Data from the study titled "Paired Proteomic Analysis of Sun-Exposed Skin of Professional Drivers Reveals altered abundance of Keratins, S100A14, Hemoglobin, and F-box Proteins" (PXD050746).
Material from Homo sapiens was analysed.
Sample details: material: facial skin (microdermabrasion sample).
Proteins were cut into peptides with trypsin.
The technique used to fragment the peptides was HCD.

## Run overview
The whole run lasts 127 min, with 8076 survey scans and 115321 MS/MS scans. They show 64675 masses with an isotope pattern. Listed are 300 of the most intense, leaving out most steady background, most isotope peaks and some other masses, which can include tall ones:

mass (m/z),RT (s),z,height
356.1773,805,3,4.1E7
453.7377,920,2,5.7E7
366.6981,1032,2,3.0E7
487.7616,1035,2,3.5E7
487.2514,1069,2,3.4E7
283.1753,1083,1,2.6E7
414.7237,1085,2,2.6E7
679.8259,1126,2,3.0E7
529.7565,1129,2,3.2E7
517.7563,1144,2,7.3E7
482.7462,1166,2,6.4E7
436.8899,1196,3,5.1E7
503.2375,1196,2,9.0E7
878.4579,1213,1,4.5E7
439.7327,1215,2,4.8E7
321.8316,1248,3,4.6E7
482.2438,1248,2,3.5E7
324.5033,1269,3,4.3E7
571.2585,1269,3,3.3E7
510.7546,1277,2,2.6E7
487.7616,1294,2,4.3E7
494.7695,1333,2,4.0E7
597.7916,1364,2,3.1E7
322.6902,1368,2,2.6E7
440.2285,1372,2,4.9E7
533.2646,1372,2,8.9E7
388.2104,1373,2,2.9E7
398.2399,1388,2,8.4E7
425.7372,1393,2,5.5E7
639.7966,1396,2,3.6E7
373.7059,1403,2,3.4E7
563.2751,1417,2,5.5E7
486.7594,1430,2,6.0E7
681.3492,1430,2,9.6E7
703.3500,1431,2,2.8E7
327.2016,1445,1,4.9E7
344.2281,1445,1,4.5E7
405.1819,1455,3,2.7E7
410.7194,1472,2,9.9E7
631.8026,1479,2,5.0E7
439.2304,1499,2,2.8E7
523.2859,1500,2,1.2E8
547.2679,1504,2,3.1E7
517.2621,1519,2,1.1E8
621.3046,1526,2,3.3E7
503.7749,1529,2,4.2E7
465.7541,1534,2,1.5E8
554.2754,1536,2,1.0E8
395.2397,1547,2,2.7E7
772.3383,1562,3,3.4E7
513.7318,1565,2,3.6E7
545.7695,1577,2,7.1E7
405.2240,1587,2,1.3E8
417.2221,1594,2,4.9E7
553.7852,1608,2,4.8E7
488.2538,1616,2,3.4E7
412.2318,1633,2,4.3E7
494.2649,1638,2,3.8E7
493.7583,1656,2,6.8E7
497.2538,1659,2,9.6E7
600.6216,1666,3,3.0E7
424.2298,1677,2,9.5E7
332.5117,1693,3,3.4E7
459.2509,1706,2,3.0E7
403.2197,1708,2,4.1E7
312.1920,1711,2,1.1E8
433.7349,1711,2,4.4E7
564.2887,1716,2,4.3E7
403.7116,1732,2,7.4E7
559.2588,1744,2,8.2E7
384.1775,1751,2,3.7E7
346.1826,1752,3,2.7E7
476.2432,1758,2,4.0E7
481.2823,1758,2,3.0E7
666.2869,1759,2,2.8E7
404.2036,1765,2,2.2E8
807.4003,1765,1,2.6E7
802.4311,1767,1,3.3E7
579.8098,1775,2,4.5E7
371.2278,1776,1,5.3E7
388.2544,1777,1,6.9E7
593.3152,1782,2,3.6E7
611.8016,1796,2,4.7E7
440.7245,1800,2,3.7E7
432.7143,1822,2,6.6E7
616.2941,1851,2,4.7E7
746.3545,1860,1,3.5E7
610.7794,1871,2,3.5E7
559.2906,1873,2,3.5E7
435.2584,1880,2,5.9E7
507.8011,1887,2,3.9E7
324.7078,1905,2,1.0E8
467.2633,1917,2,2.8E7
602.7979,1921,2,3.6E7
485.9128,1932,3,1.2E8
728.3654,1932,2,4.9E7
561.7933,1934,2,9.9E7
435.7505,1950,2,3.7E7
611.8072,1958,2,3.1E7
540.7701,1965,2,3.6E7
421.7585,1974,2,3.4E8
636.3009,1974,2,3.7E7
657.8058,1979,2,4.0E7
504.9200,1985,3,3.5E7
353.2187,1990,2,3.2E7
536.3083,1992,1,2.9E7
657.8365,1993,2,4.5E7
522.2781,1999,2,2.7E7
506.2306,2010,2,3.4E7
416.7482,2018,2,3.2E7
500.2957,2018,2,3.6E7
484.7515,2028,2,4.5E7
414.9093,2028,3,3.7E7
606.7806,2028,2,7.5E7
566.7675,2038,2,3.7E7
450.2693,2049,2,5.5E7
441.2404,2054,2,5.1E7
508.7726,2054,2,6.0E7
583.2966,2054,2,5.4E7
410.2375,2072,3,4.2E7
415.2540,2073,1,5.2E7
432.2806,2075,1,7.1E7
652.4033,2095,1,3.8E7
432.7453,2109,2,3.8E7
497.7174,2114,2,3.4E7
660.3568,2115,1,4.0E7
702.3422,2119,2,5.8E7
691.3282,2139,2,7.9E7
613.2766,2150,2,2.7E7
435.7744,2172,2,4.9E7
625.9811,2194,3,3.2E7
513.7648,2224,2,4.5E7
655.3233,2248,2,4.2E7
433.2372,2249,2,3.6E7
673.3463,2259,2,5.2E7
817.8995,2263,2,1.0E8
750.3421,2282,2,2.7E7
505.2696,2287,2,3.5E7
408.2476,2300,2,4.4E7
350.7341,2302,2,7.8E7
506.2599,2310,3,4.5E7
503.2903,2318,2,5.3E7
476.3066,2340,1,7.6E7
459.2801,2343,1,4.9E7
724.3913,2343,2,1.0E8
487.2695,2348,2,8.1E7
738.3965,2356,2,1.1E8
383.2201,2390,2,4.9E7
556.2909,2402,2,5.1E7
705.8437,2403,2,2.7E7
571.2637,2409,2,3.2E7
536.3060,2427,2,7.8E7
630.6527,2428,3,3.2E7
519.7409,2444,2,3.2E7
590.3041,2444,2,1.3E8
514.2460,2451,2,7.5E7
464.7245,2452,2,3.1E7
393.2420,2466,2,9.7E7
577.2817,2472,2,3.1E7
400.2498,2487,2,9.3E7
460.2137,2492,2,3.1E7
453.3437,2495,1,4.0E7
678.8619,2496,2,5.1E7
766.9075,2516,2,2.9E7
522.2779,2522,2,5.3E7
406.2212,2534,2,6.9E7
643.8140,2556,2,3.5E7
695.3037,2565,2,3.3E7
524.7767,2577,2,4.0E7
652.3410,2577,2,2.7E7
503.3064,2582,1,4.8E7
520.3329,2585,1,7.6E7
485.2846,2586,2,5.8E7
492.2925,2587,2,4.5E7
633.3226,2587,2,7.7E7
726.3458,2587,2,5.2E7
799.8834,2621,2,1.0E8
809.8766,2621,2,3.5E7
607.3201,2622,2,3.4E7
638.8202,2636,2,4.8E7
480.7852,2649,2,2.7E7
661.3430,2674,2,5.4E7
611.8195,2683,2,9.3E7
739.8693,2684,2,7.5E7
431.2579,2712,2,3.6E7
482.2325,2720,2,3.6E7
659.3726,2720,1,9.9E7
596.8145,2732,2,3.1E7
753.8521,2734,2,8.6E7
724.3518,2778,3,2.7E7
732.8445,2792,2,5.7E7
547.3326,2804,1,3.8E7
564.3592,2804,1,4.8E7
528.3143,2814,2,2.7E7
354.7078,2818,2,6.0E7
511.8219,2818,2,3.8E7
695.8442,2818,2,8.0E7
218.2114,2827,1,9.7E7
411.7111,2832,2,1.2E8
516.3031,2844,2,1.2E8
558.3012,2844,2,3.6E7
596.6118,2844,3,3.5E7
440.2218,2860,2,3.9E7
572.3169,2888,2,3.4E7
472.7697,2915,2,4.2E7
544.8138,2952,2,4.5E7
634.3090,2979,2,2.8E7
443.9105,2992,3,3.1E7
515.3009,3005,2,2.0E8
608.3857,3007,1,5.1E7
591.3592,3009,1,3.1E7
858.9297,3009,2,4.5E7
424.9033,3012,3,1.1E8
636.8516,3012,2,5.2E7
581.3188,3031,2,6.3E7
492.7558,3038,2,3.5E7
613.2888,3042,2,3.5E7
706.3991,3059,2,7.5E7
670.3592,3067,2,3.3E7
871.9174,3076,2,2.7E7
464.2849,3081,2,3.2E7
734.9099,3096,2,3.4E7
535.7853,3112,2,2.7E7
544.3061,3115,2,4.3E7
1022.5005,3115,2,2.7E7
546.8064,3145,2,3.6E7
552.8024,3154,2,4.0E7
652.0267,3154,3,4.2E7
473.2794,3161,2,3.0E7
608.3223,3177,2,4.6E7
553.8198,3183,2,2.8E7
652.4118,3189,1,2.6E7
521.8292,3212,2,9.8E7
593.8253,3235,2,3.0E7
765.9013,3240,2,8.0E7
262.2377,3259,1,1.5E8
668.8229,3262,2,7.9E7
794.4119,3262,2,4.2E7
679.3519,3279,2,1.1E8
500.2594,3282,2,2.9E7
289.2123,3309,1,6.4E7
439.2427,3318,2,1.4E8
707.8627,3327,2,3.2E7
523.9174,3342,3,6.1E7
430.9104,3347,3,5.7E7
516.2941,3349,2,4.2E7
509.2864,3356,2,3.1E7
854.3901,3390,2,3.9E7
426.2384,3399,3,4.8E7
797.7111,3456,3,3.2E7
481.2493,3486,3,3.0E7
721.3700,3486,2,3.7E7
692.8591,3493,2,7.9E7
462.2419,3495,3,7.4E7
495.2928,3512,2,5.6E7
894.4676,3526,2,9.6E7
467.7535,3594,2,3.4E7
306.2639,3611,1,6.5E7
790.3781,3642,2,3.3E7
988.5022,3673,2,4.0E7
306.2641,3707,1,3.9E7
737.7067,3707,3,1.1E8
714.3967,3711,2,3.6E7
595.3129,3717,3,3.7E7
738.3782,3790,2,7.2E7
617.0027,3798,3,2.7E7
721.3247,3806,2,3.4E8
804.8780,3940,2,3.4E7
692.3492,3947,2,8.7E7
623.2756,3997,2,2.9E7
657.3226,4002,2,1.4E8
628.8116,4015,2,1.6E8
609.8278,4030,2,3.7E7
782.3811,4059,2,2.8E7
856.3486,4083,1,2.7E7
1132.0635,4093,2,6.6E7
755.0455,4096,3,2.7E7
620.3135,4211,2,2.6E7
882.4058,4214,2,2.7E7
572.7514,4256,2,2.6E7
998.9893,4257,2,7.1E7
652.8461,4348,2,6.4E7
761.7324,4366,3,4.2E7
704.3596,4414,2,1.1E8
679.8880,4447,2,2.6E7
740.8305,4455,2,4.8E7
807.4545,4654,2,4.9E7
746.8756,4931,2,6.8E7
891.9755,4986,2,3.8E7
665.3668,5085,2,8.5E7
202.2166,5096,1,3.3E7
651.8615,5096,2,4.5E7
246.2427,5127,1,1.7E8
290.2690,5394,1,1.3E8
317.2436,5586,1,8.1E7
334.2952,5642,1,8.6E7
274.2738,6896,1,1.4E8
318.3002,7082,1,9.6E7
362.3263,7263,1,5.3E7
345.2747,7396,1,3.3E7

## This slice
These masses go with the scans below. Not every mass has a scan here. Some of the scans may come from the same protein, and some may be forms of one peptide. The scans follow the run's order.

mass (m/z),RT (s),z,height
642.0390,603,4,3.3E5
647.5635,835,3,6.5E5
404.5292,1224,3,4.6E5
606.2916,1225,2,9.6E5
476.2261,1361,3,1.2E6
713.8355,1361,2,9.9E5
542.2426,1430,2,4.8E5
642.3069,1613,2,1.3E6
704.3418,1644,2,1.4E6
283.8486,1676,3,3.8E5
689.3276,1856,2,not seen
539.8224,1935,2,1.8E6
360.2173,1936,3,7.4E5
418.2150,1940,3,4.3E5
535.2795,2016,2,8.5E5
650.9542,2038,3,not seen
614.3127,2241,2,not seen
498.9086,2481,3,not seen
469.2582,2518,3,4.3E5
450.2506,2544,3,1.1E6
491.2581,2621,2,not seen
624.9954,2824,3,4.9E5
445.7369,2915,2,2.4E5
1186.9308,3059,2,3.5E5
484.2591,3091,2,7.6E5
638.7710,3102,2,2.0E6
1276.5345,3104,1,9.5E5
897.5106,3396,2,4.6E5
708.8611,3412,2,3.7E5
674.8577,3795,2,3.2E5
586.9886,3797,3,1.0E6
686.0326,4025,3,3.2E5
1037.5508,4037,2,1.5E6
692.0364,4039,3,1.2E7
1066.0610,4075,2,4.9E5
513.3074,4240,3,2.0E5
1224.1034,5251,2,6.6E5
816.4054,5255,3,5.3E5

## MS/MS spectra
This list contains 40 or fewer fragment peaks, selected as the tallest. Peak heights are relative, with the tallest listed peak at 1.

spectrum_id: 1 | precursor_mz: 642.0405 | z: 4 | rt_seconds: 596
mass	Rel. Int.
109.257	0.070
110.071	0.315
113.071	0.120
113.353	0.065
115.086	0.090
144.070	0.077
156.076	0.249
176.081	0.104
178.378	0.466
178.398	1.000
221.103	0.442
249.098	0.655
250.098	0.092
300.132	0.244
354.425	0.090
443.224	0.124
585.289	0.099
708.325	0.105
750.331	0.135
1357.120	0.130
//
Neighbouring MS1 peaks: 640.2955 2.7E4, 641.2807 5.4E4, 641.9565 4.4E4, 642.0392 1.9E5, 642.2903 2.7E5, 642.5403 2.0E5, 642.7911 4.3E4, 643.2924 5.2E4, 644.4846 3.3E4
Annotation: no ion series assigned
Match: no reliable match

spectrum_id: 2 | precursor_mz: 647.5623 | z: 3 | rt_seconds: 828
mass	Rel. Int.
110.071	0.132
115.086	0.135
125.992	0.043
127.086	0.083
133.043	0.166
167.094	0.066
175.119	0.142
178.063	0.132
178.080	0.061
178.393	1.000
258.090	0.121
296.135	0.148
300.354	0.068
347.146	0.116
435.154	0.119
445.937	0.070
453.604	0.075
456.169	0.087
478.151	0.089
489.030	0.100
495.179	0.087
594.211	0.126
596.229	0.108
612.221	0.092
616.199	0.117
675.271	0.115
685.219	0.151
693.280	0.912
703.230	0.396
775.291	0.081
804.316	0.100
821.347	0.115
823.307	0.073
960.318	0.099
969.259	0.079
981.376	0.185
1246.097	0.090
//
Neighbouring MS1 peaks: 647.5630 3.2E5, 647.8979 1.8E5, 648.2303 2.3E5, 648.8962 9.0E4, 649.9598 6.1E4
Annotation: imm H = 110.071 | imm C(cam) = 133.043 | y1 = 175.119 | internal-PC(cam) = 258.090 | b2 = 296.135 | y5++ = 347.146 | b3 = 456.169 | y3-NH3 = 478.151 | y3 = 495.179 | y4 = 596.229 | b4 = 616.199 | y5-H2O = 675.271 | b5-H2O = 685.219 | y5 = 693.280 | b5 = 703.230 | y6-NH3 = 804.316 | y6 = 821.347 | b7 = 960.318 | y7 = 981.376
Match: (cam)-THC(cam)C(cam)SPC(cam)C(cam)QPTC(cam)C(cam)R, 60% / TH(cam)C(cam)C(cam)SPC(cam)C(cam)QPTC(cam)C(cam)R, 15% / something unlisted, 25%
These differ only in where the modification sits.
Protein: Keratin-associated protein 9-3 (KRTAP9-3, Q9BYQ3) (or a close relative), if the peptide is right

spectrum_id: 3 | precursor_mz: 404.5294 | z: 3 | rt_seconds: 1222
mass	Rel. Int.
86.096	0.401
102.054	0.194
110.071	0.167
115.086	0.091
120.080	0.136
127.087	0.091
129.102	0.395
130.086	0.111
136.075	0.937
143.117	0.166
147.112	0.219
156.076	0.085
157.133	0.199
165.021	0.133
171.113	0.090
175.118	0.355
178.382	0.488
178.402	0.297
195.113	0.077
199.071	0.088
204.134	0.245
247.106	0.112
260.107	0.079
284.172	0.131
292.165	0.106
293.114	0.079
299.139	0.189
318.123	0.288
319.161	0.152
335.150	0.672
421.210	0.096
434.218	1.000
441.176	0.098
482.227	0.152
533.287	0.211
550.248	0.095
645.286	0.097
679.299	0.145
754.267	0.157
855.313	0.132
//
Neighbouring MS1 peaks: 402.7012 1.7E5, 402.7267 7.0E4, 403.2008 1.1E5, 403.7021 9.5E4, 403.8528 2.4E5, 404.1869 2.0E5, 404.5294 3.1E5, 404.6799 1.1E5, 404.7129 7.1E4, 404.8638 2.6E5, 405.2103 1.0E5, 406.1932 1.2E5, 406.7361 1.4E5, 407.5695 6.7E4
Annotation: imm E = 102.054 | imm Y = 136.075 | y1 = 175.118 | internal-VC(cam) = 260.107 | b2 = 292.165 | internal-YE = 293.114 | y2-NH3 = 318.123 | y2 = 335.150 | b3 = 421.210 | y3 = 434.218 | y4 = 533.287 | b4 = 550.248 | b5 = 679.299
Match: KYEEEVVC(cam)R, 99%
Protein: Keratin, type II cuticular Hb4 (KRT84, Q9NSB2) (or a close relative)

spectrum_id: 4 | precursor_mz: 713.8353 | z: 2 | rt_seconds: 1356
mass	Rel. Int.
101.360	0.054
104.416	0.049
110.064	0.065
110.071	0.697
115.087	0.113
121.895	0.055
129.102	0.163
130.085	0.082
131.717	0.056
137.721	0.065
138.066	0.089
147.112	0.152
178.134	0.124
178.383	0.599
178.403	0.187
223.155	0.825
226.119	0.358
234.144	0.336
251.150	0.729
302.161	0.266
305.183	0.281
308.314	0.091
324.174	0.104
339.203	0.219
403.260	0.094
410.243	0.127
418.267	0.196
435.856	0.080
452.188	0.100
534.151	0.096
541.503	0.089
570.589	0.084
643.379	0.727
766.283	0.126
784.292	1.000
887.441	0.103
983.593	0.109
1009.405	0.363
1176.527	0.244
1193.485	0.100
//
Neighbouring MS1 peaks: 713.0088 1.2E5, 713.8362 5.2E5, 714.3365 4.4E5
Annotation: imm H = 110.071 | y1-H2O = 129.102 | y1-NH3 = 130.085 | y1 = 147.112 | a2 = 223.155 | internal-PQ = 226.119 | y2 = 234.144 | b2 = 251.150 | y3 = 305.183 | internal-PQL = 339.203 | internal-PQLA = 410.243 | y4 = 418.267 | internal-C(cam)EED = 534.151 | y6 = 643.379 | b6-H2O = 766.283 | b6 = 784.292 | y8 = 887.441 | b8 = 1009.405 | y10 = 1176.527
Match: HLC(cam)EEDPQLASK, 99%
Protein: Caspase recruitment domain-containing protein 18 (CARD18, P57730)

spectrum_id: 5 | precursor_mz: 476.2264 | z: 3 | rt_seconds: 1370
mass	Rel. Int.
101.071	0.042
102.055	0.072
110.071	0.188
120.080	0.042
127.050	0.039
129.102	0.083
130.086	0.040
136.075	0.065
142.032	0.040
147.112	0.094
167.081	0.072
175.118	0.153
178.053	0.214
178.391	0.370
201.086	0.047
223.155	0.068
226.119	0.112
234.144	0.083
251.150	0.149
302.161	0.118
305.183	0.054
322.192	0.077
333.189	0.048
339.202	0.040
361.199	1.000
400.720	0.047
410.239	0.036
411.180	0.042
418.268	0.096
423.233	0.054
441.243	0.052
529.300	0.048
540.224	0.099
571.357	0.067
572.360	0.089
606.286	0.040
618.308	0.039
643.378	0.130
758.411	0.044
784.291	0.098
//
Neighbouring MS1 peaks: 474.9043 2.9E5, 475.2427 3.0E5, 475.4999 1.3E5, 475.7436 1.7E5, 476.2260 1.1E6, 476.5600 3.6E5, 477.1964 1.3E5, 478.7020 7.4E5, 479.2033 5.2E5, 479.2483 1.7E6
Same neutral mass as scan 4, in a different charge state and at about the same time. Shared peaks include scan 4's b2, b6, y1, y2, y3, y4 and y6.
Annotation: imm Q = 101.071 | imm E = 102.055 | imm H = 110.071 | y1-H2O = 129.102 | y1-NH3 = 130.086 | y1 = 147.112 | a2 = 223.155 | y2 = 234.144 | b2 = 251.150 | y3 = 305.183 | y6++ = 322.192 | internal-PQL = 339.202 | internal-PQLA = 410.239 | b3 = 411.180 | y4 = 418.268 | y5-NH3 = 529.300 | b4 = 540.224 | y6 = 643.378 | y7 = 758.411 | b6 = 784.291
Match: HLC(cam)EEDPQLASK, 99%
Protein: Caspase recruitment domain-containing protein 18 (CARD18, P57730)

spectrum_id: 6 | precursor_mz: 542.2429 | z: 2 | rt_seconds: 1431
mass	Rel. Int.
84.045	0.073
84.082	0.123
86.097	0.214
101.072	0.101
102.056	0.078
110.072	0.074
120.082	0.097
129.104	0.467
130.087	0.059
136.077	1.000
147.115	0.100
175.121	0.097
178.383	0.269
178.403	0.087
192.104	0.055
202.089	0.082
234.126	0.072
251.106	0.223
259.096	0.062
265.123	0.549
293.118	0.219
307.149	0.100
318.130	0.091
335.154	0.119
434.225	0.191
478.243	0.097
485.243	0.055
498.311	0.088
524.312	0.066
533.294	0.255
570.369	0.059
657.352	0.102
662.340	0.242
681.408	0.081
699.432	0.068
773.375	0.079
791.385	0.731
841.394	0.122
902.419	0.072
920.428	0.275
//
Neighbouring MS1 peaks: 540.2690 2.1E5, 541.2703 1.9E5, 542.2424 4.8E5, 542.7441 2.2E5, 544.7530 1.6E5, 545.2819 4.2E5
Against scan 3, the neutral mass is about 128.10 Da lighter. The peaks in common include that scan's y1, y2, y3 and y4. Moved by the same mass: scan 3's b3 to 293.118 (b2 here).
Annotation: imm E-H2O = 84.045 | imm E = 102.056 | imm Y = 136.077 | y1 = 175.121 | internal-EE = 259.096 | a2 = 265.123 | b2 = 293.118 | y2-NH3 = 318.130 | y2 = 335.154 | y3 = 434.225 | y4 = 533.294 | y5 = 662.340 | y6-H2O = 773.375 | y6 = 791.385 | y7-H2O = 902.419 | y7 = 920.428
Match: YEEEVVC(cam)R, 99%
Protein: Keratin, type II cuticular Hb4 (KRT84, Q9NSB2) (or a close relative)

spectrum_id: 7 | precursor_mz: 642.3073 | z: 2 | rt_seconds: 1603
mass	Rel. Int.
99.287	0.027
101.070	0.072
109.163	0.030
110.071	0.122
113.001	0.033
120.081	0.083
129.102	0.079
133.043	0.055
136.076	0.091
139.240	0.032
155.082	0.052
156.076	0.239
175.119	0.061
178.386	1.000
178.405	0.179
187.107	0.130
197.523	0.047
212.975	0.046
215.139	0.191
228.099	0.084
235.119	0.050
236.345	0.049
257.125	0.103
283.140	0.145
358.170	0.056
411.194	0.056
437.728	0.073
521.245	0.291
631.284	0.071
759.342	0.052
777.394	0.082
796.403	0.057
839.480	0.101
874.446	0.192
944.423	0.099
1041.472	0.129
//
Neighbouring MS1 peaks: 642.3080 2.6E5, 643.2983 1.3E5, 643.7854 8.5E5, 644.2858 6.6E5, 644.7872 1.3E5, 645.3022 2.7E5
Annotation: imm Q = 101.070 | imm H = 110.071 | imm C(cam) = 133.043 | y1 = 156.076 | a2 = 215.139 | y2 = 257.125 | internal-PGQ = 283.140 | y3 = 358.170 | internal-PGQQ = 411.194 | y9++ = 521.245 | y5 = 631.284 | y6 = 759.342 | y8 = 944.423 | y9 = 1041.472
Match: LEPGQQC(cam)LTTH, 99%
Protein: Lymphocyte antigen 6 complex locus protein G6c (LY6G6C, O95867)

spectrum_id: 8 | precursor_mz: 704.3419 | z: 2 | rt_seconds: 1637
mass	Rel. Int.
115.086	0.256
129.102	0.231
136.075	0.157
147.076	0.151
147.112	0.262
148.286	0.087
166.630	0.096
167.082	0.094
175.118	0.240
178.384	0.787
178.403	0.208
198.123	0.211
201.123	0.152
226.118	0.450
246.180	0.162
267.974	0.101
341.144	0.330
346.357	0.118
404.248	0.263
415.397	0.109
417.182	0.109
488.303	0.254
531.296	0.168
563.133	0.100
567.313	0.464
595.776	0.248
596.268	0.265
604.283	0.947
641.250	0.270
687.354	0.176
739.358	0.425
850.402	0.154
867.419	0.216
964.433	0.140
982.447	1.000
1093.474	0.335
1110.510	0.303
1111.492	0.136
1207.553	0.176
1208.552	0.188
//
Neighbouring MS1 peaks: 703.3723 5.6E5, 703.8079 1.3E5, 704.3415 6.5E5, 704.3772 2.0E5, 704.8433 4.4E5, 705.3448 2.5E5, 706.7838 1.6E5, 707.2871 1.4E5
Annotation: y1-H2O = 129.102 | imm Y = 136.075 | y1 = 147.112 | internal-PQ-CO = 198.123 | b2 = 201.123 | internal-PQ = 226.118 | y2 = 246.180 | internal-PQD = 341.144 | y4 = 404.248 | y5 = 567.313 | y11-NH3++ = 595.776 | y11++ = 604.283 | internal-PQDQGD = 641.250 | y7 = 739.358 | y8-NH3 = 850.402 | y8 = 867.419 | y9-H2O = 964.433 | y9 = 982.447 | y10-NH3 = 1093.474 | y10 = 1110.510 | y11 = 1207.553 | y11 13C = 1208.552
Match: LSPQDQGDYGTVK, 99%
Protein: Retroviral-like aspartic protease 1 (ASPRV1, Q53RT3)

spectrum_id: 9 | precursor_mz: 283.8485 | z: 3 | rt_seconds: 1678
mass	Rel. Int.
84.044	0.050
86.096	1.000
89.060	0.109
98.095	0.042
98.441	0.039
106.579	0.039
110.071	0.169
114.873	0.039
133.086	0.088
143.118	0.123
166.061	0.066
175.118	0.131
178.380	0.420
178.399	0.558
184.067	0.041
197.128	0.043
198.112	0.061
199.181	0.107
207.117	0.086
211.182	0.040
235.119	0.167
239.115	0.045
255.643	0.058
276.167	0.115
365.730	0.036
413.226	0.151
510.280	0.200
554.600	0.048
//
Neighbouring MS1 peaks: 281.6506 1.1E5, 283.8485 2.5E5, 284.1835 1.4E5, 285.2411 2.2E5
Annotation: imm L/I = 86.096 | imm H = 110.071 | y1 = 175.118 | y3-H2O++ = 198.112 | a2 = 199.181 | y3++ = 207.117 | internal-PH = 235.119 | internal-HT = 239.115 | y4++ = 255.643 | y2 = 276.167 | y3 = 413.226 | y4 = 510.280
Match: LLIPHTR, 95%
Protein: Arachidonate 12-lipoxygenase, 12R-type (ALOX12B, O75342) (or a close relative)

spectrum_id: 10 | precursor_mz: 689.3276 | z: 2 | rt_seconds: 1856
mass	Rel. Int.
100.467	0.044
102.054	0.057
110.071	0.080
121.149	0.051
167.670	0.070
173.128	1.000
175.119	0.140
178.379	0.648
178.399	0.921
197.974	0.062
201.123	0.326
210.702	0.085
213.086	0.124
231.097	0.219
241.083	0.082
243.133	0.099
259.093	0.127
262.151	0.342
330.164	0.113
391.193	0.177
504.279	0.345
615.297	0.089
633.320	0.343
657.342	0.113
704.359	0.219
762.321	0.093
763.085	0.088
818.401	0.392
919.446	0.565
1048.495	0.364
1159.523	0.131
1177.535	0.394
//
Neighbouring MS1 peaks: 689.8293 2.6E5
Annotation: imm E = 102.054 | a2 = 173.128 | y1 = 175.119 | b2 = 201.123 | internal-ET-H2O = 213.086 | internal-ET = 231.097 | internal-EE-H2O = 241.083 | internal-LE = 243.133 | internal-EE = 259.093 | y2 = 262.151 | b3 = 330.164 | y3 = 391.193 | y4 = 504.279 | y5 = 633.320 | y6 = 704.359 | y7 = 818.401 | y8 = 919.446 | y9 = 1048.495 | y10-H2O = 1159.523 | y10 = 1177.535
Match: SLEETNAELESR, 99%
Protein: Keratin, type I cytoskeletal 40 (KRT40, Q6A162) (or a close relative)

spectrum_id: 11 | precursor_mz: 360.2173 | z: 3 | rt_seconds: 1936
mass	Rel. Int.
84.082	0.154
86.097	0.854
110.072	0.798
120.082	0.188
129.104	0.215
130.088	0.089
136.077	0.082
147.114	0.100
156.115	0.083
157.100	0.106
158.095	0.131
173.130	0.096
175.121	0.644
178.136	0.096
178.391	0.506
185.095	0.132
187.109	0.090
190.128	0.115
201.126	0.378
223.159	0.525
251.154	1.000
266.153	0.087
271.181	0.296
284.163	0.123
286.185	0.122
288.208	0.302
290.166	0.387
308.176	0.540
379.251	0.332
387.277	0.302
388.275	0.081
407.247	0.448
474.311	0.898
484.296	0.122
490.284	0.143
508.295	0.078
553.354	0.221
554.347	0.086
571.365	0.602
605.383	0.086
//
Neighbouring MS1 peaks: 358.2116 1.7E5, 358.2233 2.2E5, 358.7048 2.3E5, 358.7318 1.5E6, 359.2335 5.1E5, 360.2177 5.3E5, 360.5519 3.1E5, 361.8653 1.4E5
Annotation: imm L/I = 86.097 | imm H = 110.072 | internal-GV-CO = 129.104 | internal-GV = 157.100 | y1-NH3 = 158.095 | internal-VT-CO = 173.130 | y1 = 175.121 | internal-PS = 185.095 | internal-SV = 187.109 | internal-VT = 201.126 | a2 = 223.159 | b2 = 251.154 | internal-PSV-H2O = 266.153 | y2-NH3 = 271.181 | internal-PSV = 284.163 | y5++ = 286.185 | y2 = 288.208 | b3-H2O = 290.166 | b3 = 308.176 | a4 = 379.251 | y3 = 387.277 | b4 = 407.247 | y4 = 474.311 | b5-H2O = 490.284 | b5 = 508.295 | y5-H2O = 553.354 | y5 = 571.365
Match: HLGVTPSVIR, 99%
Protein: Tripeptidyl-peptidase 1 (TPP1, O14773)

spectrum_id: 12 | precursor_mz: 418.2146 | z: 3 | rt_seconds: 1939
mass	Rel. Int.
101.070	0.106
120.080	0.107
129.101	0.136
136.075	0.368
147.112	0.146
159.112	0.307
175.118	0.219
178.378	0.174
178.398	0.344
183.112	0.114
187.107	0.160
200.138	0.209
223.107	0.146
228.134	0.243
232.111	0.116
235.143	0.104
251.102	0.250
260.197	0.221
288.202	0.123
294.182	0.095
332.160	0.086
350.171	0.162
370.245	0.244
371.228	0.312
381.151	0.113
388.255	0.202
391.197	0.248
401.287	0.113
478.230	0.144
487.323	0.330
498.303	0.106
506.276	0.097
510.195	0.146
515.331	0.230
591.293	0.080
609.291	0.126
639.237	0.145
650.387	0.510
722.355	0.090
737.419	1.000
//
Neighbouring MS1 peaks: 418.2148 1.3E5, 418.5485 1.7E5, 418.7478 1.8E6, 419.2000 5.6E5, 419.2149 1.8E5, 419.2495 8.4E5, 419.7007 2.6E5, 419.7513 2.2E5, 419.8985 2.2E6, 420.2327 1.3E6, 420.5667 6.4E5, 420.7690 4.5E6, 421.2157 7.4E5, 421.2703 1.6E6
Annotation: y1 = 175.118 | y2 = 288.202 | b3 = 381.151 | y3 = 401.287 | y4-NH3 = 498.303 | b4 = 510.195 | y4 = 515.331 | b5 = 639.237
Match: NHEEEVNLLR, 90%
Protein: Keratin, type I cytoskeletal 40 (KRT40, Q6A162) (or a close relative)
Looks chimeric with: VSYVQLK [z=2] - y1 = 147.112 | b2 = 187.107 | y2 = 260.197 | b3 = 350.171 | y3 = 388.255 | y4 = 487.323 | y5 = 650.387 | y6 = 737.419

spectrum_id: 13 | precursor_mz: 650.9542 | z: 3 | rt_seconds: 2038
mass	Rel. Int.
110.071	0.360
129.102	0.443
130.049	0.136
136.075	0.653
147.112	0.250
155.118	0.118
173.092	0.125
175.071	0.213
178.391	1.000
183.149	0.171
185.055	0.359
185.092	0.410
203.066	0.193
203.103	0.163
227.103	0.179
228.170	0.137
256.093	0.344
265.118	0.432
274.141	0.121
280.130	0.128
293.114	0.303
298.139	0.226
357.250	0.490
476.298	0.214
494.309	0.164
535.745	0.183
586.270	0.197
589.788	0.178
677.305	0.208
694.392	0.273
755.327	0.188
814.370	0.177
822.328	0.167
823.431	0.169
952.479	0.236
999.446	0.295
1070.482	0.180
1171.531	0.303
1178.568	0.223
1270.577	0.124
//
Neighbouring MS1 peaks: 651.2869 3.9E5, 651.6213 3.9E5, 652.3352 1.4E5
Annotation: imm H = 110.071 | imm Y = 136.075 | a2 = 265.118 | b2 = 293.114 | y9++ = 535.745 | y10++ = 586.270 | y5 = 677.305 | y6 = 814.370 | y8 = 999.446 | y9 = 1070.482 | y10 = 1171.531
Match: YEEMQVTAGQHC(cam)DNLR, 90%
Protein: Keratin, type II cuticular Hb4 (KRT84, Q9NSB2) (or a close relative)

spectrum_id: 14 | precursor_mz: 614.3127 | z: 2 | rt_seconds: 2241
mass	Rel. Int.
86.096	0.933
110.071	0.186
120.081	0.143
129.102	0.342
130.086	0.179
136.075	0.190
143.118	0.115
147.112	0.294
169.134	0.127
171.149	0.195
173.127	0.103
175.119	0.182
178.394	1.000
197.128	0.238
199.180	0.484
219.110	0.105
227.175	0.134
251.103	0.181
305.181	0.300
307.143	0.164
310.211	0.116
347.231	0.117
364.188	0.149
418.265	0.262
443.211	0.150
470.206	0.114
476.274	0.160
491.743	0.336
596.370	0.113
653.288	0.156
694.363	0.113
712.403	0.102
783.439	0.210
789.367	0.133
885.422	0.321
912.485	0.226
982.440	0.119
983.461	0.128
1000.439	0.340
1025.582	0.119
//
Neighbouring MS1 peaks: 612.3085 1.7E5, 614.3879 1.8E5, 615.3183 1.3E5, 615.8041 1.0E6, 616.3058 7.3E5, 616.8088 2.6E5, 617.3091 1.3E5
Annotation: imm L/I = 86.096 | imm H = 110.071 | y1-H2O = 129.102 | y1-NH3 = 130.086 | y1 = 147.112 | y3 = 347.231 | y4 = 476.274 | b6 = 653.288 | y6 = 712.403 | y7 = 783.439 | y8 = 912.485
Match: SDLEAHVESLK, 99%
Protein: Keratin, type I cytoskeletal 40 (KRT40, Q6A162) (or a close relative)

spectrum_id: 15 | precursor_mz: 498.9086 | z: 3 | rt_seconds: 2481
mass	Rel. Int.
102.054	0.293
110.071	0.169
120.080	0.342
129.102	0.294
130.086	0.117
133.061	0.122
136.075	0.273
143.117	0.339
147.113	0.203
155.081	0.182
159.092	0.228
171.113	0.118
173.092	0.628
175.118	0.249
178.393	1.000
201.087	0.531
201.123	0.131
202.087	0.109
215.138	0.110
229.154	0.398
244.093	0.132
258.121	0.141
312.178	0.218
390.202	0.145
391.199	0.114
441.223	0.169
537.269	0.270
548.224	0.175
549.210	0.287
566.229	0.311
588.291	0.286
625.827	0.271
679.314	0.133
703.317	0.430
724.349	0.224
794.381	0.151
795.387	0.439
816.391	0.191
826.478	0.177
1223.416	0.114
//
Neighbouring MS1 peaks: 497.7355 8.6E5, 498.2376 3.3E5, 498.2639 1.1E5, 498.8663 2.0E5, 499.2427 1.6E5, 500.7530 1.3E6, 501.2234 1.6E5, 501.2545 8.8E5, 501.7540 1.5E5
Annotation: imm E = 102.054 | imm H = 110.071 | imm F = 120.080 | y1 = 175.118 | b2 = 244.093 | y2 = 312.178 | y3 = 441.223 | b5-H2O = 548.224 | b5-NH3 = 549.210 | b5 = 566.229 | y4 = 588.291 | b6 = 679.314 | y5 = 703.317 | y6 = 816.391
Match: QDHNAILDFEHR, 99%
Protein: Retroviral-like aspartic protease 1 (ASPRV1, Q53RT3)

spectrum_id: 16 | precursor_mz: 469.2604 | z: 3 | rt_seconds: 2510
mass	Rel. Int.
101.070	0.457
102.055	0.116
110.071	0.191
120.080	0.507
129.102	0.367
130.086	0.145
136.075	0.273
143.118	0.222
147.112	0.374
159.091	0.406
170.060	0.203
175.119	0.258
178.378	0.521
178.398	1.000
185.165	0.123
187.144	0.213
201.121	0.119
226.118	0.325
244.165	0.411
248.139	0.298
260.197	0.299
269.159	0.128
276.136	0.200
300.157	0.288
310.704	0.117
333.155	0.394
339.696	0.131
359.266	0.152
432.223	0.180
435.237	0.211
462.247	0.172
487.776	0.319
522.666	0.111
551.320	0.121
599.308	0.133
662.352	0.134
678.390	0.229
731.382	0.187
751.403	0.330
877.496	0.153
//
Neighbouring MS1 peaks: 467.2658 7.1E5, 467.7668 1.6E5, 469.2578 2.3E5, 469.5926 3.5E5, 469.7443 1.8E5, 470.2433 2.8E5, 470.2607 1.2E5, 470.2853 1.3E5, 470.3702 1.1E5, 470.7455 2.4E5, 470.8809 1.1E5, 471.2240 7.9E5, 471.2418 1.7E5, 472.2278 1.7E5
Annotation: a1 = 101.070 | imm H = 110.071 | imm F = 120.080 | y1-H2O = 129.102 | y1-NH3 = 130.086 | y1 = 147.112 | internal-PGA = 226.118 | y2 = 244.165 | a2 = 248.139 | b2 = 276.136 | b3 = 333.155 | y6++ = 339.696 | b4 = 432.223 | internal-PSHL = 435.237 | y10++ = 487.776 | y6 = 678.390 | y9 = 877.496
Match: (cam)-AFGVPGAAPSHLPK, 40% / something unlisted, 60%
Protein: Retroviral-like aspartic protease 1 (ASPRV1, Q53RT3), if the peptide is right

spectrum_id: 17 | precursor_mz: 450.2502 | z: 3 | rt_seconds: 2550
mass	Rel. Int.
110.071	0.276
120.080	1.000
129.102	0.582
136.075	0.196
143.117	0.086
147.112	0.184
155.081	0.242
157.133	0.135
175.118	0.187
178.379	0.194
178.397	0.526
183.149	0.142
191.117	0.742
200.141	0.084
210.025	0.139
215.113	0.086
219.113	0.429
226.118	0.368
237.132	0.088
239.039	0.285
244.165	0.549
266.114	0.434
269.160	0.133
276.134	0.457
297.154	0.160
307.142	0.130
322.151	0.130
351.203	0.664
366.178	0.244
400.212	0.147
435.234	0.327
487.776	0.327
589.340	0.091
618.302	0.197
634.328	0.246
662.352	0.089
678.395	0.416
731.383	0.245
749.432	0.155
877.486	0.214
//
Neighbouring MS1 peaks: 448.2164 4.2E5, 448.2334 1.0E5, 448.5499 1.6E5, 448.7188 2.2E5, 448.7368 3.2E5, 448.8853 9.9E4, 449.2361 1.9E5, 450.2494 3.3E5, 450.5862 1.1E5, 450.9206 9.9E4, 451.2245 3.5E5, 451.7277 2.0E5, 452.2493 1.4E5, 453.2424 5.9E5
Annotation: imm H = 110.071 | imm F = 120.080 | y1-H2O = 129.102 | y1 = 147.112 | internal-PG = 155.081 | a2 = 191.117 | b2 = 219.113 | internal-PGA = 226.118 | y2 = 244.165 | b3 = 276.134 | internal-PGAA = 297.154 | internal-PSH = 322.151 | internal-PSHL = 435.234 | y10++ = 487.776 | y6 = 678.395 | y7 = 749.432 | y9 = 877.486
Match: AFGVPGAAPSHLPK, 99%
Protein: Retroviral-like aspartic protease 1 (ASPRV1, Q53RT3)

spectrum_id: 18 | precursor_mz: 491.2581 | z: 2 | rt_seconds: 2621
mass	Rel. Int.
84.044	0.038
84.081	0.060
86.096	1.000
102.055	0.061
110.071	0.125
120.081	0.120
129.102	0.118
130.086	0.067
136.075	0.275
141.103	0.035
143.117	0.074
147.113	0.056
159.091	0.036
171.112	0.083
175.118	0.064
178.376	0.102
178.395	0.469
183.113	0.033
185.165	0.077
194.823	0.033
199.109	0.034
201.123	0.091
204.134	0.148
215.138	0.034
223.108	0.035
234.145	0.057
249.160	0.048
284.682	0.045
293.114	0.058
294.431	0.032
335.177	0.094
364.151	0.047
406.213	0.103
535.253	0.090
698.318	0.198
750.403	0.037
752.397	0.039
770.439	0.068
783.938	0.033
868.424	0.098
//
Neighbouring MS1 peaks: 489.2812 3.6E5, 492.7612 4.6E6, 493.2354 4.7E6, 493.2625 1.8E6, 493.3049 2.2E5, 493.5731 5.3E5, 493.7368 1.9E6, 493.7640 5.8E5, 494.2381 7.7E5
Annotation: no ion series assigned
Match: not identified

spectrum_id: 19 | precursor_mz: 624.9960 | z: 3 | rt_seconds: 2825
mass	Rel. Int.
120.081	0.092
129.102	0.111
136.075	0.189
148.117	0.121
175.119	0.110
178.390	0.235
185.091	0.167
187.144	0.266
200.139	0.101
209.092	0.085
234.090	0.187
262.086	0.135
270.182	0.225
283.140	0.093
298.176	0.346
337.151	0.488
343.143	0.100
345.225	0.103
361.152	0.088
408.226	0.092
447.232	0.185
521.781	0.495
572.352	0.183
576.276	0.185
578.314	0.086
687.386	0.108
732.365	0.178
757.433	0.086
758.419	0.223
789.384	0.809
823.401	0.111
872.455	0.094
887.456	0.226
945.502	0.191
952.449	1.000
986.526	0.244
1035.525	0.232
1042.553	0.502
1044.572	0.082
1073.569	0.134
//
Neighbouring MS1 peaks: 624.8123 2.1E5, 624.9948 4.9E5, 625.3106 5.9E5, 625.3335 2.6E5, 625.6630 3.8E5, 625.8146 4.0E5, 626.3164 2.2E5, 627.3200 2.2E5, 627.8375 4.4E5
Annotation: y1 = 175.119 | y3 = 345.225 | y5 = 572.352 | y6 = 687.386 | y7 = 758.419 | y15++ = 872.455 | b7 = 887.456 | b8 = 986.526 | y10 = 1073.569
Match: ELC(cam)LRQSVEADINGLR, 90%
Protein: Keratin, type I cytoskeletal 24 (KRT24, Q2M2I5) (or a close relative)

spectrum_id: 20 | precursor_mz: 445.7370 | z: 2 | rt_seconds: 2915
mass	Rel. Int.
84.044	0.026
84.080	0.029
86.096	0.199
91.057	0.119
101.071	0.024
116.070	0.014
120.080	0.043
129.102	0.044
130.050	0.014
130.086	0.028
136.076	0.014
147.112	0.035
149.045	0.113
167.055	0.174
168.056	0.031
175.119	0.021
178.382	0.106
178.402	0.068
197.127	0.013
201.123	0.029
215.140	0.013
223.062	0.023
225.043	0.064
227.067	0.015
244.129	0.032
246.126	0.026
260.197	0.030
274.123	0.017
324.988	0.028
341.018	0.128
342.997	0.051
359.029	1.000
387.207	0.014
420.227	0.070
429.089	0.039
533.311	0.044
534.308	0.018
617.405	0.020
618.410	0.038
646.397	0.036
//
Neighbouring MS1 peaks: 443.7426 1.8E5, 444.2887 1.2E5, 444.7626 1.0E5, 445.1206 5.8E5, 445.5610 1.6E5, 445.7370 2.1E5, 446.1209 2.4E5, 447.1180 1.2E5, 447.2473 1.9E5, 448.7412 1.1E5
Annotation: imm E-H2O = 84.044 | imm K-NH3 = 84.080 | imm L/I = 86.096 | y1-H2O = 129.102 | y1-NH3 = 130.086 | y1 = 147.112 | b2-H2O = 227.067 | y2 = 260.197 | y3 = 420.227 | y4 = 533.311 | y5 = 646.397
Match: EDLLC(cam)LK, 98%
Protein: Keratin, type I cytoskeletal 40 (KRT40, Q6A162) (or a close relative)

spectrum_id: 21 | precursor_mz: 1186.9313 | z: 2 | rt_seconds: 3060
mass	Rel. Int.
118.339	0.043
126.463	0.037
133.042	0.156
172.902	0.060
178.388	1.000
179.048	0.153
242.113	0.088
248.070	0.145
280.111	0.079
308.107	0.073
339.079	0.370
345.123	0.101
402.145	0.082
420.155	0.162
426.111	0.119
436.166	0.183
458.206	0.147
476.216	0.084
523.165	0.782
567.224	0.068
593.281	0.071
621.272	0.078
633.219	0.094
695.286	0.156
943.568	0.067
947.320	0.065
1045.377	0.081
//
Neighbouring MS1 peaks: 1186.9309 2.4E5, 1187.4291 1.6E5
Annotation: imm C(cam) = 133.042 | y1 = 179.048 | b2-H2O = 242.113 | internal-SC(cam) = 248.070 | internal-C(cam)F-CO = 280.111 | internal-C(cam)F = 308.107 | y2 = 339.079 | internal-PSC(cam) = 345.123 | b3-H2O = 402.145 | b3 = 420.155 | y3 = 426.111 | internal-C(cam)FQ = 436.166 | internal-PTC(cam)V = 458.206 | y4 = 523.165 | b4 = 567.224 | internal-PTC(cam)VY = 621.272 | y5-H2O = 633.219 | b5 = 695.286
Match: (cam)-TTC(cam)FQPTC(cam)VYSC(cam)C(cam)QPSC(cam)C(cam), 35% / something unlisted, 65%
Protein: Keratin-associated protein 9-3 (KRTAP9-3, Q9BYQ3) (or a close relative), if the peptide is right

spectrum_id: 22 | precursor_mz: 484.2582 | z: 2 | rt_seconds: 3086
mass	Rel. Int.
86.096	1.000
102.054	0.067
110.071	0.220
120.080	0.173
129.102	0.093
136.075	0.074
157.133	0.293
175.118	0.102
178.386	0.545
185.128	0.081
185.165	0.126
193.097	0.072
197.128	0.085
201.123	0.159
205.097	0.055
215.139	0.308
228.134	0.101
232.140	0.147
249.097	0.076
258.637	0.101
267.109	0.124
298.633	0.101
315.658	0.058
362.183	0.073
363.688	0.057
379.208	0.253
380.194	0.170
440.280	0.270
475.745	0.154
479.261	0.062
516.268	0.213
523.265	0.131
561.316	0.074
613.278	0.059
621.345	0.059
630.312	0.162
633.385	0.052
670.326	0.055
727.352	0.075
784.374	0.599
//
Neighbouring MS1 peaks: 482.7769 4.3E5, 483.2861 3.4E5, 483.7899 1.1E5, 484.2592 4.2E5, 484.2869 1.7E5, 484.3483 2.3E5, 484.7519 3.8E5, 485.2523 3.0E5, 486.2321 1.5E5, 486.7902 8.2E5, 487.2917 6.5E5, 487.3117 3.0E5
Annotation: imm L/I = 86.096 | imm H = 110.071 | imm F = 120.080 | y1 = 175.118 | a2 = 197.128 | internal-FG = 205.097 | internal-LN = 228.134 | y2 = 232.140 | y4++ = 258.637 | y5++ = 315.658 | y3-NH3 = 362.183 | y6-NH3++ = 363.688 | y3 = 379.208 | precursor-NH3++ = 475.745 | y4 = 516.268 | y5-NH3 = 613.278 | y5 = 630.312
Match: (pyro)-QLLNHFGR, 99%
Protein: Arachidonate 12-lipoxygenase, 12R-type (ALOX12B, O75342)
Looks chimeric with: ALGGFGFGSR [z=2] - b2 = 185.128 | y5 = 523.265 | y6 = 670.326 | y7 = 727.352 | y8 = 784.374

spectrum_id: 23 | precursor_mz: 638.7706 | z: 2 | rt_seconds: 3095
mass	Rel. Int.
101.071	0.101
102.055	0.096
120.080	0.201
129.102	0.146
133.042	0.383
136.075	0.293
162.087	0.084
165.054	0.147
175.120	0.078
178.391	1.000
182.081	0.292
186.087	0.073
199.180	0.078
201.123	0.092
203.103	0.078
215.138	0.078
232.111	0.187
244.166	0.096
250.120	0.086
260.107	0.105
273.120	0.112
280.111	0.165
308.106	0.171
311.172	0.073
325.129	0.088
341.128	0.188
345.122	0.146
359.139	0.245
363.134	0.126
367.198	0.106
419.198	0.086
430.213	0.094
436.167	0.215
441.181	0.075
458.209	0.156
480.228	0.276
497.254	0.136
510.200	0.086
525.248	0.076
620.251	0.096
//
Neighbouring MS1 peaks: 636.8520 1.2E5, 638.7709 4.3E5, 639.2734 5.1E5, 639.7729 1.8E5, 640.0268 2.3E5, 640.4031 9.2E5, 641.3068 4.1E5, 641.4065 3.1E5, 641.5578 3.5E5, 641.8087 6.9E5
Annotation: imm Q = 101.071 | imm F = 120.080 | imm C(cam) = 133.042 | imm Y = 136.075 | y1 = 182.081 | b2 = 203.103 | internal-PTC(cam)-H2O = 341.128 | b3-H2O = 345.122 | internal-PTC(cam) = 359.139 | b3 = 363.134 | internal-C(cam)FQ = 436.167 | y3 = 441.181 | internal-PTC(cam)V = 458.209 | b4 = 510.200 | b5-H2O = 620.251
Match: TTC(cam)FQPTC(cam)VY, 99%
Protein: Keratin-associated protein 9-3 (KRTAP9-3, Q9BYQ3) (or a close relative)

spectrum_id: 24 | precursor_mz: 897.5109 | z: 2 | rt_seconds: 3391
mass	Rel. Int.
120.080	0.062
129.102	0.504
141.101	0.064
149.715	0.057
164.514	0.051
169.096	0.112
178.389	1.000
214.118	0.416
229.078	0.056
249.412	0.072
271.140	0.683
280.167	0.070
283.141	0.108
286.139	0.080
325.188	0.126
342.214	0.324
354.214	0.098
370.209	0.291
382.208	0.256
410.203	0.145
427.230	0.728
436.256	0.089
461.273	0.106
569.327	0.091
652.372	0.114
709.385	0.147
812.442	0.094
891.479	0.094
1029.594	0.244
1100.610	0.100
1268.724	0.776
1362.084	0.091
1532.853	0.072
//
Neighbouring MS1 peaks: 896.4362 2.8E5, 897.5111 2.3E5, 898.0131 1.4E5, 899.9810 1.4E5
Annotation: a1 = 129.102 | internal-PA-CO = 141.101 | internal-PA = 169.096 | b2 = 214.118 | b3 = 271.140 | internal-GVPA = 325.188 | y3-H2O = 342.214 | b4 = 370.209 | b5 = 427.230 | y4 = 461.273 | internal-PSITAV = 569.327 | y10 = 1029.594 | y13 = 1268.724
Match: (cam)-VGGVGVPAAPSITAVTVNK, 40% / something unlisted, 60%
Protein: Keratin, type II cuticular Hb4 (KRT84, Q9NSB2) (or a close relative), if the peptide is right

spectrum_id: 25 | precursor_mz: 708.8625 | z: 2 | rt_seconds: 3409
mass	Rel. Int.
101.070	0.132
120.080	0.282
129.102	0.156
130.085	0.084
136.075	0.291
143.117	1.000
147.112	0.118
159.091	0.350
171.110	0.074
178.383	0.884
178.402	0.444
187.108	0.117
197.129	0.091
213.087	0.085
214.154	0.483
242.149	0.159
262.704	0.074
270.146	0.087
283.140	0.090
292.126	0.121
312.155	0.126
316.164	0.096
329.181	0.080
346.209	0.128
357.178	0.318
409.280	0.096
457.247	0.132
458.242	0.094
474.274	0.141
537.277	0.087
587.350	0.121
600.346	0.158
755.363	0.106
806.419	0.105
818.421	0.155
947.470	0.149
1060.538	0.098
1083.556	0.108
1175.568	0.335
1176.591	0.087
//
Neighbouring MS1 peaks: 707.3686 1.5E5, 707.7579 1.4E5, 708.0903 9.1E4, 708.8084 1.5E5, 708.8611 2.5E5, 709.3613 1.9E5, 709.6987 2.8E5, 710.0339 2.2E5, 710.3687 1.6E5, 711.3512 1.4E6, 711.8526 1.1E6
Annotation: imm Q = 101.070 | y1-H2O = 129.102 | y1-NH3 = 130.085 | a1 = 143.117 | y1 = 147.112 | b1 = 171.110 | a2 = 214.154 | b2 = 242.149 | a3 = 329.181 | y3 = 346.209 | b3 = 357.178 | y4-NH3 = 457.247 | y4 = 474.274 | y5 = 587.350 | y7 = 818.421 | y8 = 947.470 | y9 = 1060.538 | y10 = 1175.568
Match: (cam)-LADLEC(cam)ALQQAK, 80% / something unlisted, 20%
Protein: Keratin, type II cuticular Hb4 (KRT84, Q9NSB2) (or a close relative), if the peptide is right

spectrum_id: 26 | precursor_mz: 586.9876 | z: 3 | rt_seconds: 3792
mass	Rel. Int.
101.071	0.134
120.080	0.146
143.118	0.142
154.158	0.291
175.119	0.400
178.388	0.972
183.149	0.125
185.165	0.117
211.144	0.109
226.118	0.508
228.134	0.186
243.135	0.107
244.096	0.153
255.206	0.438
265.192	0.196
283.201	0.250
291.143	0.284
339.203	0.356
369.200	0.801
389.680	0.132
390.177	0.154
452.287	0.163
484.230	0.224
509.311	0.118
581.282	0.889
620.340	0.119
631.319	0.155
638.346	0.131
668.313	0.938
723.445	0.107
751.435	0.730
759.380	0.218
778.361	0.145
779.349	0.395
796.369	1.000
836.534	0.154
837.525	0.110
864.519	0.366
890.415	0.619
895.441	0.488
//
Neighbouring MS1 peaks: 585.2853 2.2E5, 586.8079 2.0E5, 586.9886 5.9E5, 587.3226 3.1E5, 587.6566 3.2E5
Annotation: imm Q = 101.071 | y1 = 175.119 | b2 = 226.118 | internal-VQ = 228.134 | internal-LE = 243.135 | y5++ = 291.143 | b3 = 339.203 | y3 = 369.200 | y7-H2O++ = 389.680 | y7-NH3++ = 390.177 | b4 = 452.287 | y4 = 484.230 | y5 = 581.282 | y6 = 668.313 | a7 = 723.445 | b7 = 751.435 | y7-H2O = 778.361 | y7-NH3 = 779.349 | y7 = 796.369 | b8 = 864.519 | y8 = 895.441
Match: PQLLELGLVQSPDGHR, 98%
Protein: BPI fold-containing family A member 1 (BPIFA1, Q9NP55)

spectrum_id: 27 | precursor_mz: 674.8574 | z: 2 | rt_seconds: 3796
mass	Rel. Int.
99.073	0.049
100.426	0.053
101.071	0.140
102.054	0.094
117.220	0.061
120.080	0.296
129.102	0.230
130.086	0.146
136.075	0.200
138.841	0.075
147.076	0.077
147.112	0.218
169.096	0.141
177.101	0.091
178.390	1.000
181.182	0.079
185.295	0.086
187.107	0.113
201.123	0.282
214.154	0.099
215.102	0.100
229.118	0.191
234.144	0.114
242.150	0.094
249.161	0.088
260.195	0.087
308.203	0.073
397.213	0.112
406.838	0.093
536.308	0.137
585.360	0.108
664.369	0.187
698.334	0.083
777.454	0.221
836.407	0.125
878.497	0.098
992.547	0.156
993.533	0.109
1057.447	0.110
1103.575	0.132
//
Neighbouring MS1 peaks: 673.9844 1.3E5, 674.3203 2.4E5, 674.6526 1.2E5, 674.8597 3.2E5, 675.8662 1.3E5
Annotation: imm Q = 101.071 | imm E = 102.054 | imm F = 120.080 | y1-H2O = 129.102 | y1-NH3 = 130.086 | y1 = 147.112 | a2 = 201.123 | b2 = 229.118 | y2 = 260.195 | y4 = 536.308 | y5 = 664.369 | y6 = 777.454 | y7 = 878.497 | y8 = 992.547 | y9-NH3 = 1103.575
Match: VEQNTLQEFLK, 99%
Protein: SH3 domain-binding glutamic acid-rich-like protein 3 (SH3BGRL3, Q9H299)

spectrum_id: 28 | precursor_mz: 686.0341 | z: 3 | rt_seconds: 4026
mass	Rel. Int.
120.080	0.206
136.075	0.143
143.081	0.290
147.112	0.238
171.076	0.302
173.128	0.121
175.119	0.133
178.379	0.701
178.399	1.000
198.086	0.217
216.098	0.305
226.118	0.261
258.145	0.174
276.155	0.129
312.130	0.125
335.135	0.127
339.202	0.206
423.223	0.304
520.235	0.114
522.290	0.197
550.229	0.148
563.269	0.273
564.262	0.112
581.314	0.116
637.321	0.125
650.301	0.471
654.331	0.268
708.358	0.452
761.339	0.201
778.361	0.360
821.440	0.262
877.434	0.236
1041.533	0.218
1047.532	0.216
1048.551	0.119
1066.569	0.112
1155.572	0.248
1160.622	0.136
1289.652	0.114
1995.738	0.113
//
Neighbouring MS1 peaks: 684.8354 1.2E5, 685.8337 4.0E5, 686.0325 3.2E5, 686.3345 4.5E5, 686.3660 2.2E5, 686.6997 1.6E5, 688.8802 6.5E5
Annotation: a2 = 173.128 | y1 = 175.119 | internal-PQL = 339.202 | y5 = 563.269 | b6-NH3 = 637.321 | y6 = 650.301 | y7-NH3 = 761.339 | y7 = 778.361 | y8 = 877.434 | y10 = 1047.532 | b10 = 1066.569 | y11 = 1160.622 | y12 = 1289.652
Match: VTDPQLLELGLVQSPD(-h2o)GHR, 85% / something unlisted, 15%
Protein: BPI fold-containing family A member 1 (BPIFA1, Q9NP55)

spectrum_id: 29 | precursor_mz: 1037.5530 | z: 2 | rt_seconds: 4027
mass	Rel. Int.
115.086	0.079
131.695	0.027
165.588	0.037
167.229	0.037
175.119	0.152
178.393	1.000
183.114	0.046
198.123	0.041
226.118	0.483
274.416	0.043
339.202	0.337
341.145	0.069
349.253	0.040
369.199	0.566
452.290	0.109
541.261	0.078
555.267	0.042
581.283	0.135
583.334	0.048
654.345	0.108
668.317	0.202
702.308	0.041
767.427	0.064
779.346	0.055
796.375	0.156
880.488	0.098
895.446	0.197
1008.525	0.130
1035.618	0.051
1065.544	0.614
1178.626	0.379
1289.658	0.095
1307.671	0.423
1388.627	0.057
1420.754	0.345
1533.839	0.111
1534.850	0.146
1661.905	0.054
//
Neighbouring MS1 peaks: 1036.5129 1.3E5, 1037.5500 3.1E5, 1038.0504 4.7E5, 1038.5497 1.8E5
Against scan 28, the neutral mass is about 18.01 Da heavier. Recurring here: that scan's y1. Shifted by that mass: that scan's y5 to 581.283, y6 to 668.317, y7 to 796.375, y8 to 895.446, y10 to 1065.544.
Annotation: y1 = 175.119 | b2-H2O = 183.114 | internal-PQ-CO = 198.123 | internal-PQ = 226.118 | internal-PQL = 339.202 | internal-DPQ = 341.145 | y3 = 369.199 | internal-PQLL = 452.290 | b5 = 541.261 | y5 = 581.283 | b6 = 654.345 | y6 = 668.317 | b7 = 767.427 | y7-NH3 = 779.346 | y7 = 796.375 | y8 = 895.446 | y9 = 1008.525 | y10 = 1065.544 | y11 = 1178.626 | y12-H2O = 1289.658 | y12 = 1307.671 | y13 = 1420.754 | y14 = 1533.839 | y14 13C = 1534.850 | y15 = 1661.905
Match: VTDPQLLELGLVQSPDGHR, 99%
Protein: BPI fold-containing family A member 1 (BPIFA1, Q9NP55)

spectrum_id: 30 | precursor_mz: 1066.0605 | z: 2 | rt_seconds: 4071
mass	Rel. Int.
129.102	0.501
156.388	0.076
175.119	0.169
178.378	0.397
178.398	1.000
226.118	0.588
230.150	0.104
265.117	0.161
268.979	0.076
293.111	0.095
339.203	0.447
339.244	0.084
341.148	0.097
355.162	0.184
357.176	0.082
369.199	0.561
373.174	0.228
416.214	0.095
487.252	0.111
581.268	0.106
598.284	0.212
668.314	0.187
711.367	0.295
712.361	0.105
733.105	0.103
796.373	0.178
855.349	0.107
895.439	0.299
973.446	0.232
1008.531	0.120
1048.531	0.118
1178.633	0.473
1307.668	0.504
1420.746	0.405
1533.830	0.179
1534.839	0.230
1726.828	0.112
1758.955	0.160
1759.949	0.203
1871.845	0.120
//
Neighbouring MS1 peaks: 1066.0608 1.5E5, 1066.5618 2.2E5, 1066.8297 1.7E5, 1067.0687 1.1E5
Annotation: a1 = 129.102 | y1 = 175.119 | internal-PQ = 226.118 | a2 = 230.150 | internal-PQL = 339.203 | internal-DPQ = 341.148 | b3-H2O = 355.162 | y3 = 369.199 | b3 = 373.174 | y5 = 581.268 | b5 = 598.284 | y6 = 668.314 | b6 = 711.367 | y7 = 796.373 | y8 = 895.439 | y9 = 1008.531 | y10-NH3 = 1048.531 | y11 = 1178.633 | y12 = 1307.668 | y13 = 1420.746 | y14 = 1533.830 | y14 13C = 1534.839 | y16 = 1758.955 | y16 13C = 1759.949
Match: (cam)-VTDPQLLELGLVQSPDGHR, 45% / VTD(cam)PQLLELGLVQSPDGHR, 20% / something unlisted, 35%
These differ only in where the modification sits.
Protein: BPI fold-containing family A member 1 (BPIFA1, Q9NP55), if the peptide is right

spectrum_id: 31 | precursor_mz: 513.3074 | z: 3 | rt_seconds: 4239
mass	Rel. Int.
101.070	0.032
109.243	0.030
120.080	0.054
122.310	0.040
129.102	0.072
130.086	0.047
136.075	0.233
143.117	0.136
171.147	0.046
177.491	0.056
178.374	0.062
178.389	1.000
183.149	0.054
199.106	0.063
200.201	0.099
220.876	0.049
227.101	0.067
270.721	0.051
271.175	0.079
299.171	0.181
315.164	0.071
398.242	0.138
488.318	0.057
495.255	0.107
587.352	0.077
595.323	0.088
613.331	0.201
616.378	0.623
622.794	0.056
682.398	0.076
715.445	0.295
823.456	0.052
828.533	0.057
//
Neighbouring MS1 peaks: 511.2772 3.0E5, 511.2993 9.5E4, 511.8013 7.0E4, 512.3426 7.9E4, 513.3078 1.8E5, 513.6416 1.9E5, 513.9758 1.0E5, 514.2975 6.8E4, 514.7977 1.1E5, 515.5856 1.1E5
Annotation: imm Q = 101.070 | a1 = 143.117 | internal-TP = 199.106 | a2 = 271.175 | b2 = 299.171 | internal-VNT = 315.164 | b3 = 398.242 | y4 = 488.318 | b4-NH3 = 495.255 | b5-H2O = 595.323 | b5 = 613.331 | y6 = 616.378 | y7 = 715.445 | b7 = 823.456 | y8 = 828.533
Match: (cam)-LQVNTPLVGASLLR, 70% / something unlisted, 30%
Protein: BPI fold-containing family A member 1 (BPIFA1, Q9NP55), if the peptide is right

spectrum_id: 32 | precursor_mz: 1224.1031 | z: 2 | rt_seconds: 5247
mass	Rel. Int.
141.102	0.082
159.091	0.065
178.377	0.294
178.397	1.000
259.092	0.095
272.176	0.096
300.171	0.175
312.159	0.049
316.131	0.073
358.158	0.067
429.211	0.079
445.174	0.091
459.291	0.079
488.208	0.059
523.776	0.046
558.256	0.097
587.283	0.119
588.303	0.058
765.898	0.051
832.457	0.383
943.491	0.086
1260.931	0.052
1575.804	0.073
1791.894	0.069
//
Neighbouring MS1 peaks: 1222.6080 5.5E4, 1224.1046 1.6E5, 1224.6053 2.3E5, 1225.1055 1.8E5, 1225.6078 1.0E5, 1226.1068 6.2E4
Annotation: imm W = 159.091 | a2 = 272.176 | b2 = 300.171 | b3 = 429.211 | internal-WEE = 445.174 | y4 = 459.291 | b4 = 558.256 | internal-PFENV = 587.283 | y7 = 832.457 | y8-NH3 = 943.491
Match: LWEEVTDGDLDTLQPFENVVK, 90%
Protein: Retroviral-like aspartic protease 1 (ASPRV1, Q53RT3)

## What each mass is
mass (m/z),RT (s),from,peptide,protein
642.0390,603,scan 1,not assigned,-
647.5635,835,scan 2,(cam)-THC(cam)C(cam)SPC(cam)C(cam)QPTC(cam)C(cam)R (uncertain),"KRTAP9-3 (or a close relative), if the peptide is right"
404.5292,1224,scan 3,KYEEEVVC(cam)R,KRT84 (or a close relative)
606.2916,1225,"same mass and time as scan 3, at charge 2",KYEEEVVC(cam)R,KRT84 (or a close relative)
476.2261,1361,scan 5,HLC(cam)EEDPQLASK,CARD18
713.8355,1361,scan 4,HLC(cam)EEDPQLASK,CARD18
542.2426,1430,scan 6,YEEEVVC(cam)R,KRT84 (or a close relative)
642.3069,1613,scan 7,LEPGQQC(cam)LTTH,LY6G6C
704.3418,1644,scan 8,LSPQDQGDYGTVK,ASPRV1
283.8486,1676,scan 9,LLIPHTR,ALOX12B (or a close relative)
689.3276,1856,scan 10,SLEETNAELESR,KRT40 (or a close relative)
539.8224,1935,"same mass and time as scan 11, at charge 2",HLGVTPSVIR,TPP1
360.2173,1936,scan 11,HLGVTPSVIR,TPP1
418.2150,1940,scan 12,NHEEEVNLLR,KRT40 (or a close relative)
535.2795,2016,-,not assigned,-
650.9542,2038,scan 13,YEEMQVTAGQHC(cam)DNLR,KRT84 (or a close relative)
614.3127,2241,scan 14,SDLEAHVESLK,KRT40 (or a close relative)
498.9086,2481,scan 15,QDHNAILDFEHR,ASPRV1
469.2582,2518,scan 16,(cam)-AFGVPGAAPSHLPK (only a guess),"ASPRV1, if the peptide is right"
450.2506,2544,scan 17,AFGVPGAAPSHLPK,ASPRV1
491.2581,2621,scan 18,not assigned,-
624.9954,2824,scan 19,ELC(cam)LRQSVEADINGLR,KRT24 (or a close relative)
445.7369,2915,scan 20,EDLLC(cam)LK,KRT40 (or a close relative)
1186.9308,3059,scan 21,(cam)-TTC(cam)FQPTC(cam)VYSC(cam)C(cam)QPSC(cam)C(cam) (only a guess),"KRTAP9-3 (or a close relative), if the peptide is right"
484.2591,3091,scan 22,(pyro)-QLLNHFGR,ALOX12B
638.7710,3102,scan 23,TTC(cam)FQPTC(cam)VY,KRTAP9-3 (or a close relative)
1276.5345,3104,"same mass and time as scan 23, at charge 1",TTC(cam)FQPTC(cam)VY,KRTAP9-3 (or a close relative)
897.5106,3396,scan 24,(cam)-VGGVGVPAAPSITAVTVNK (only a guess),"KRT84 (or a close relative), if the peptide is right"
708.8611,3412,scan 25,(cam)-LADLEC(cam)ALQQAK (uncertain),"KRT84 (or a close relative), if the peptide is right"
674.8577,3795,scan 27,VEQNTLQEFLK,SH3BGRL3
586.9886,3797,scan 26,PQLLELGLVQSPDGHR,BPIFA1
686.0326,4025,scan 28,VTDPQLLELGLVQSPD(-h2o)GHR,BPIFA1
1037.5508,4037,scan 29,VTDPQLLELGLVQSPDGHR,BPIFA1
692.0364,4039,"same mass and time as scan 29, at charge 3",VTDPQLLELGLVQSPDGHR,BPIFA1
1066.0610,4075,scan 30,(cam)-VTDPQLLELGLVQSPDGHR (only a guess),"BPIFA1, if the peptide is right"
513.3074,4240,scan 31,(cam)-LQVNTPLVGASLLR (uncertain),"BPIFA1, if the peptide is right"
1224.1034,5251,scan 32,LWEEVTDGDLDTLQPFENVVK,ASPRV1
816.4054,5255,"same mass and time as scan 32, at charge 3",LWEEVTDGDLDTLQPFENVVK,ASPRV1

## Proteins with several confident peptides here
- Scans 3, 6 and 13: 3 peptides of Keratin, type II cuticular Hb4 (KRT84, Q9NSB2). These scans cover residues 252-260 and 360-375 of its 600 residues. Scans 24 and 25 may belong here too.
- Scans 8, 15, 17 and 32: 4 peptides of Retroviral-like aspartic protease 1 (ASPRV1, Q53RT3). These scans cover residues 153-165, 171-184, 224-244 and 290-301 of its 343 residues. Scan 16 may belong here too.
- Scans 9 and 22: 2 peptides of Arachidonate 12-lipoxygenase, 12R-type (ALOX12B, O75342). These scans cover residues 36-43 and 426-432 of its 701 residues. 1 of the peptides could also come from a close relative.
- Scans 10, 12, 14 and 20: 4 peptides of Keratin, type I cytoskeletal 40 (KRT40, Q6A162). These scans cover residues 109-120, 207-224 and 226-235 of its 431 residues. 1 of the peptides could also come from a close relative.
- Scans 26, 28 and 29: 2 peptides of BPI fold-containing family A member 1 (BPIFA1, Q9NP55). These scans cover residues 110-128 of its 256 residues. Scans 30 and 31 may belong here too.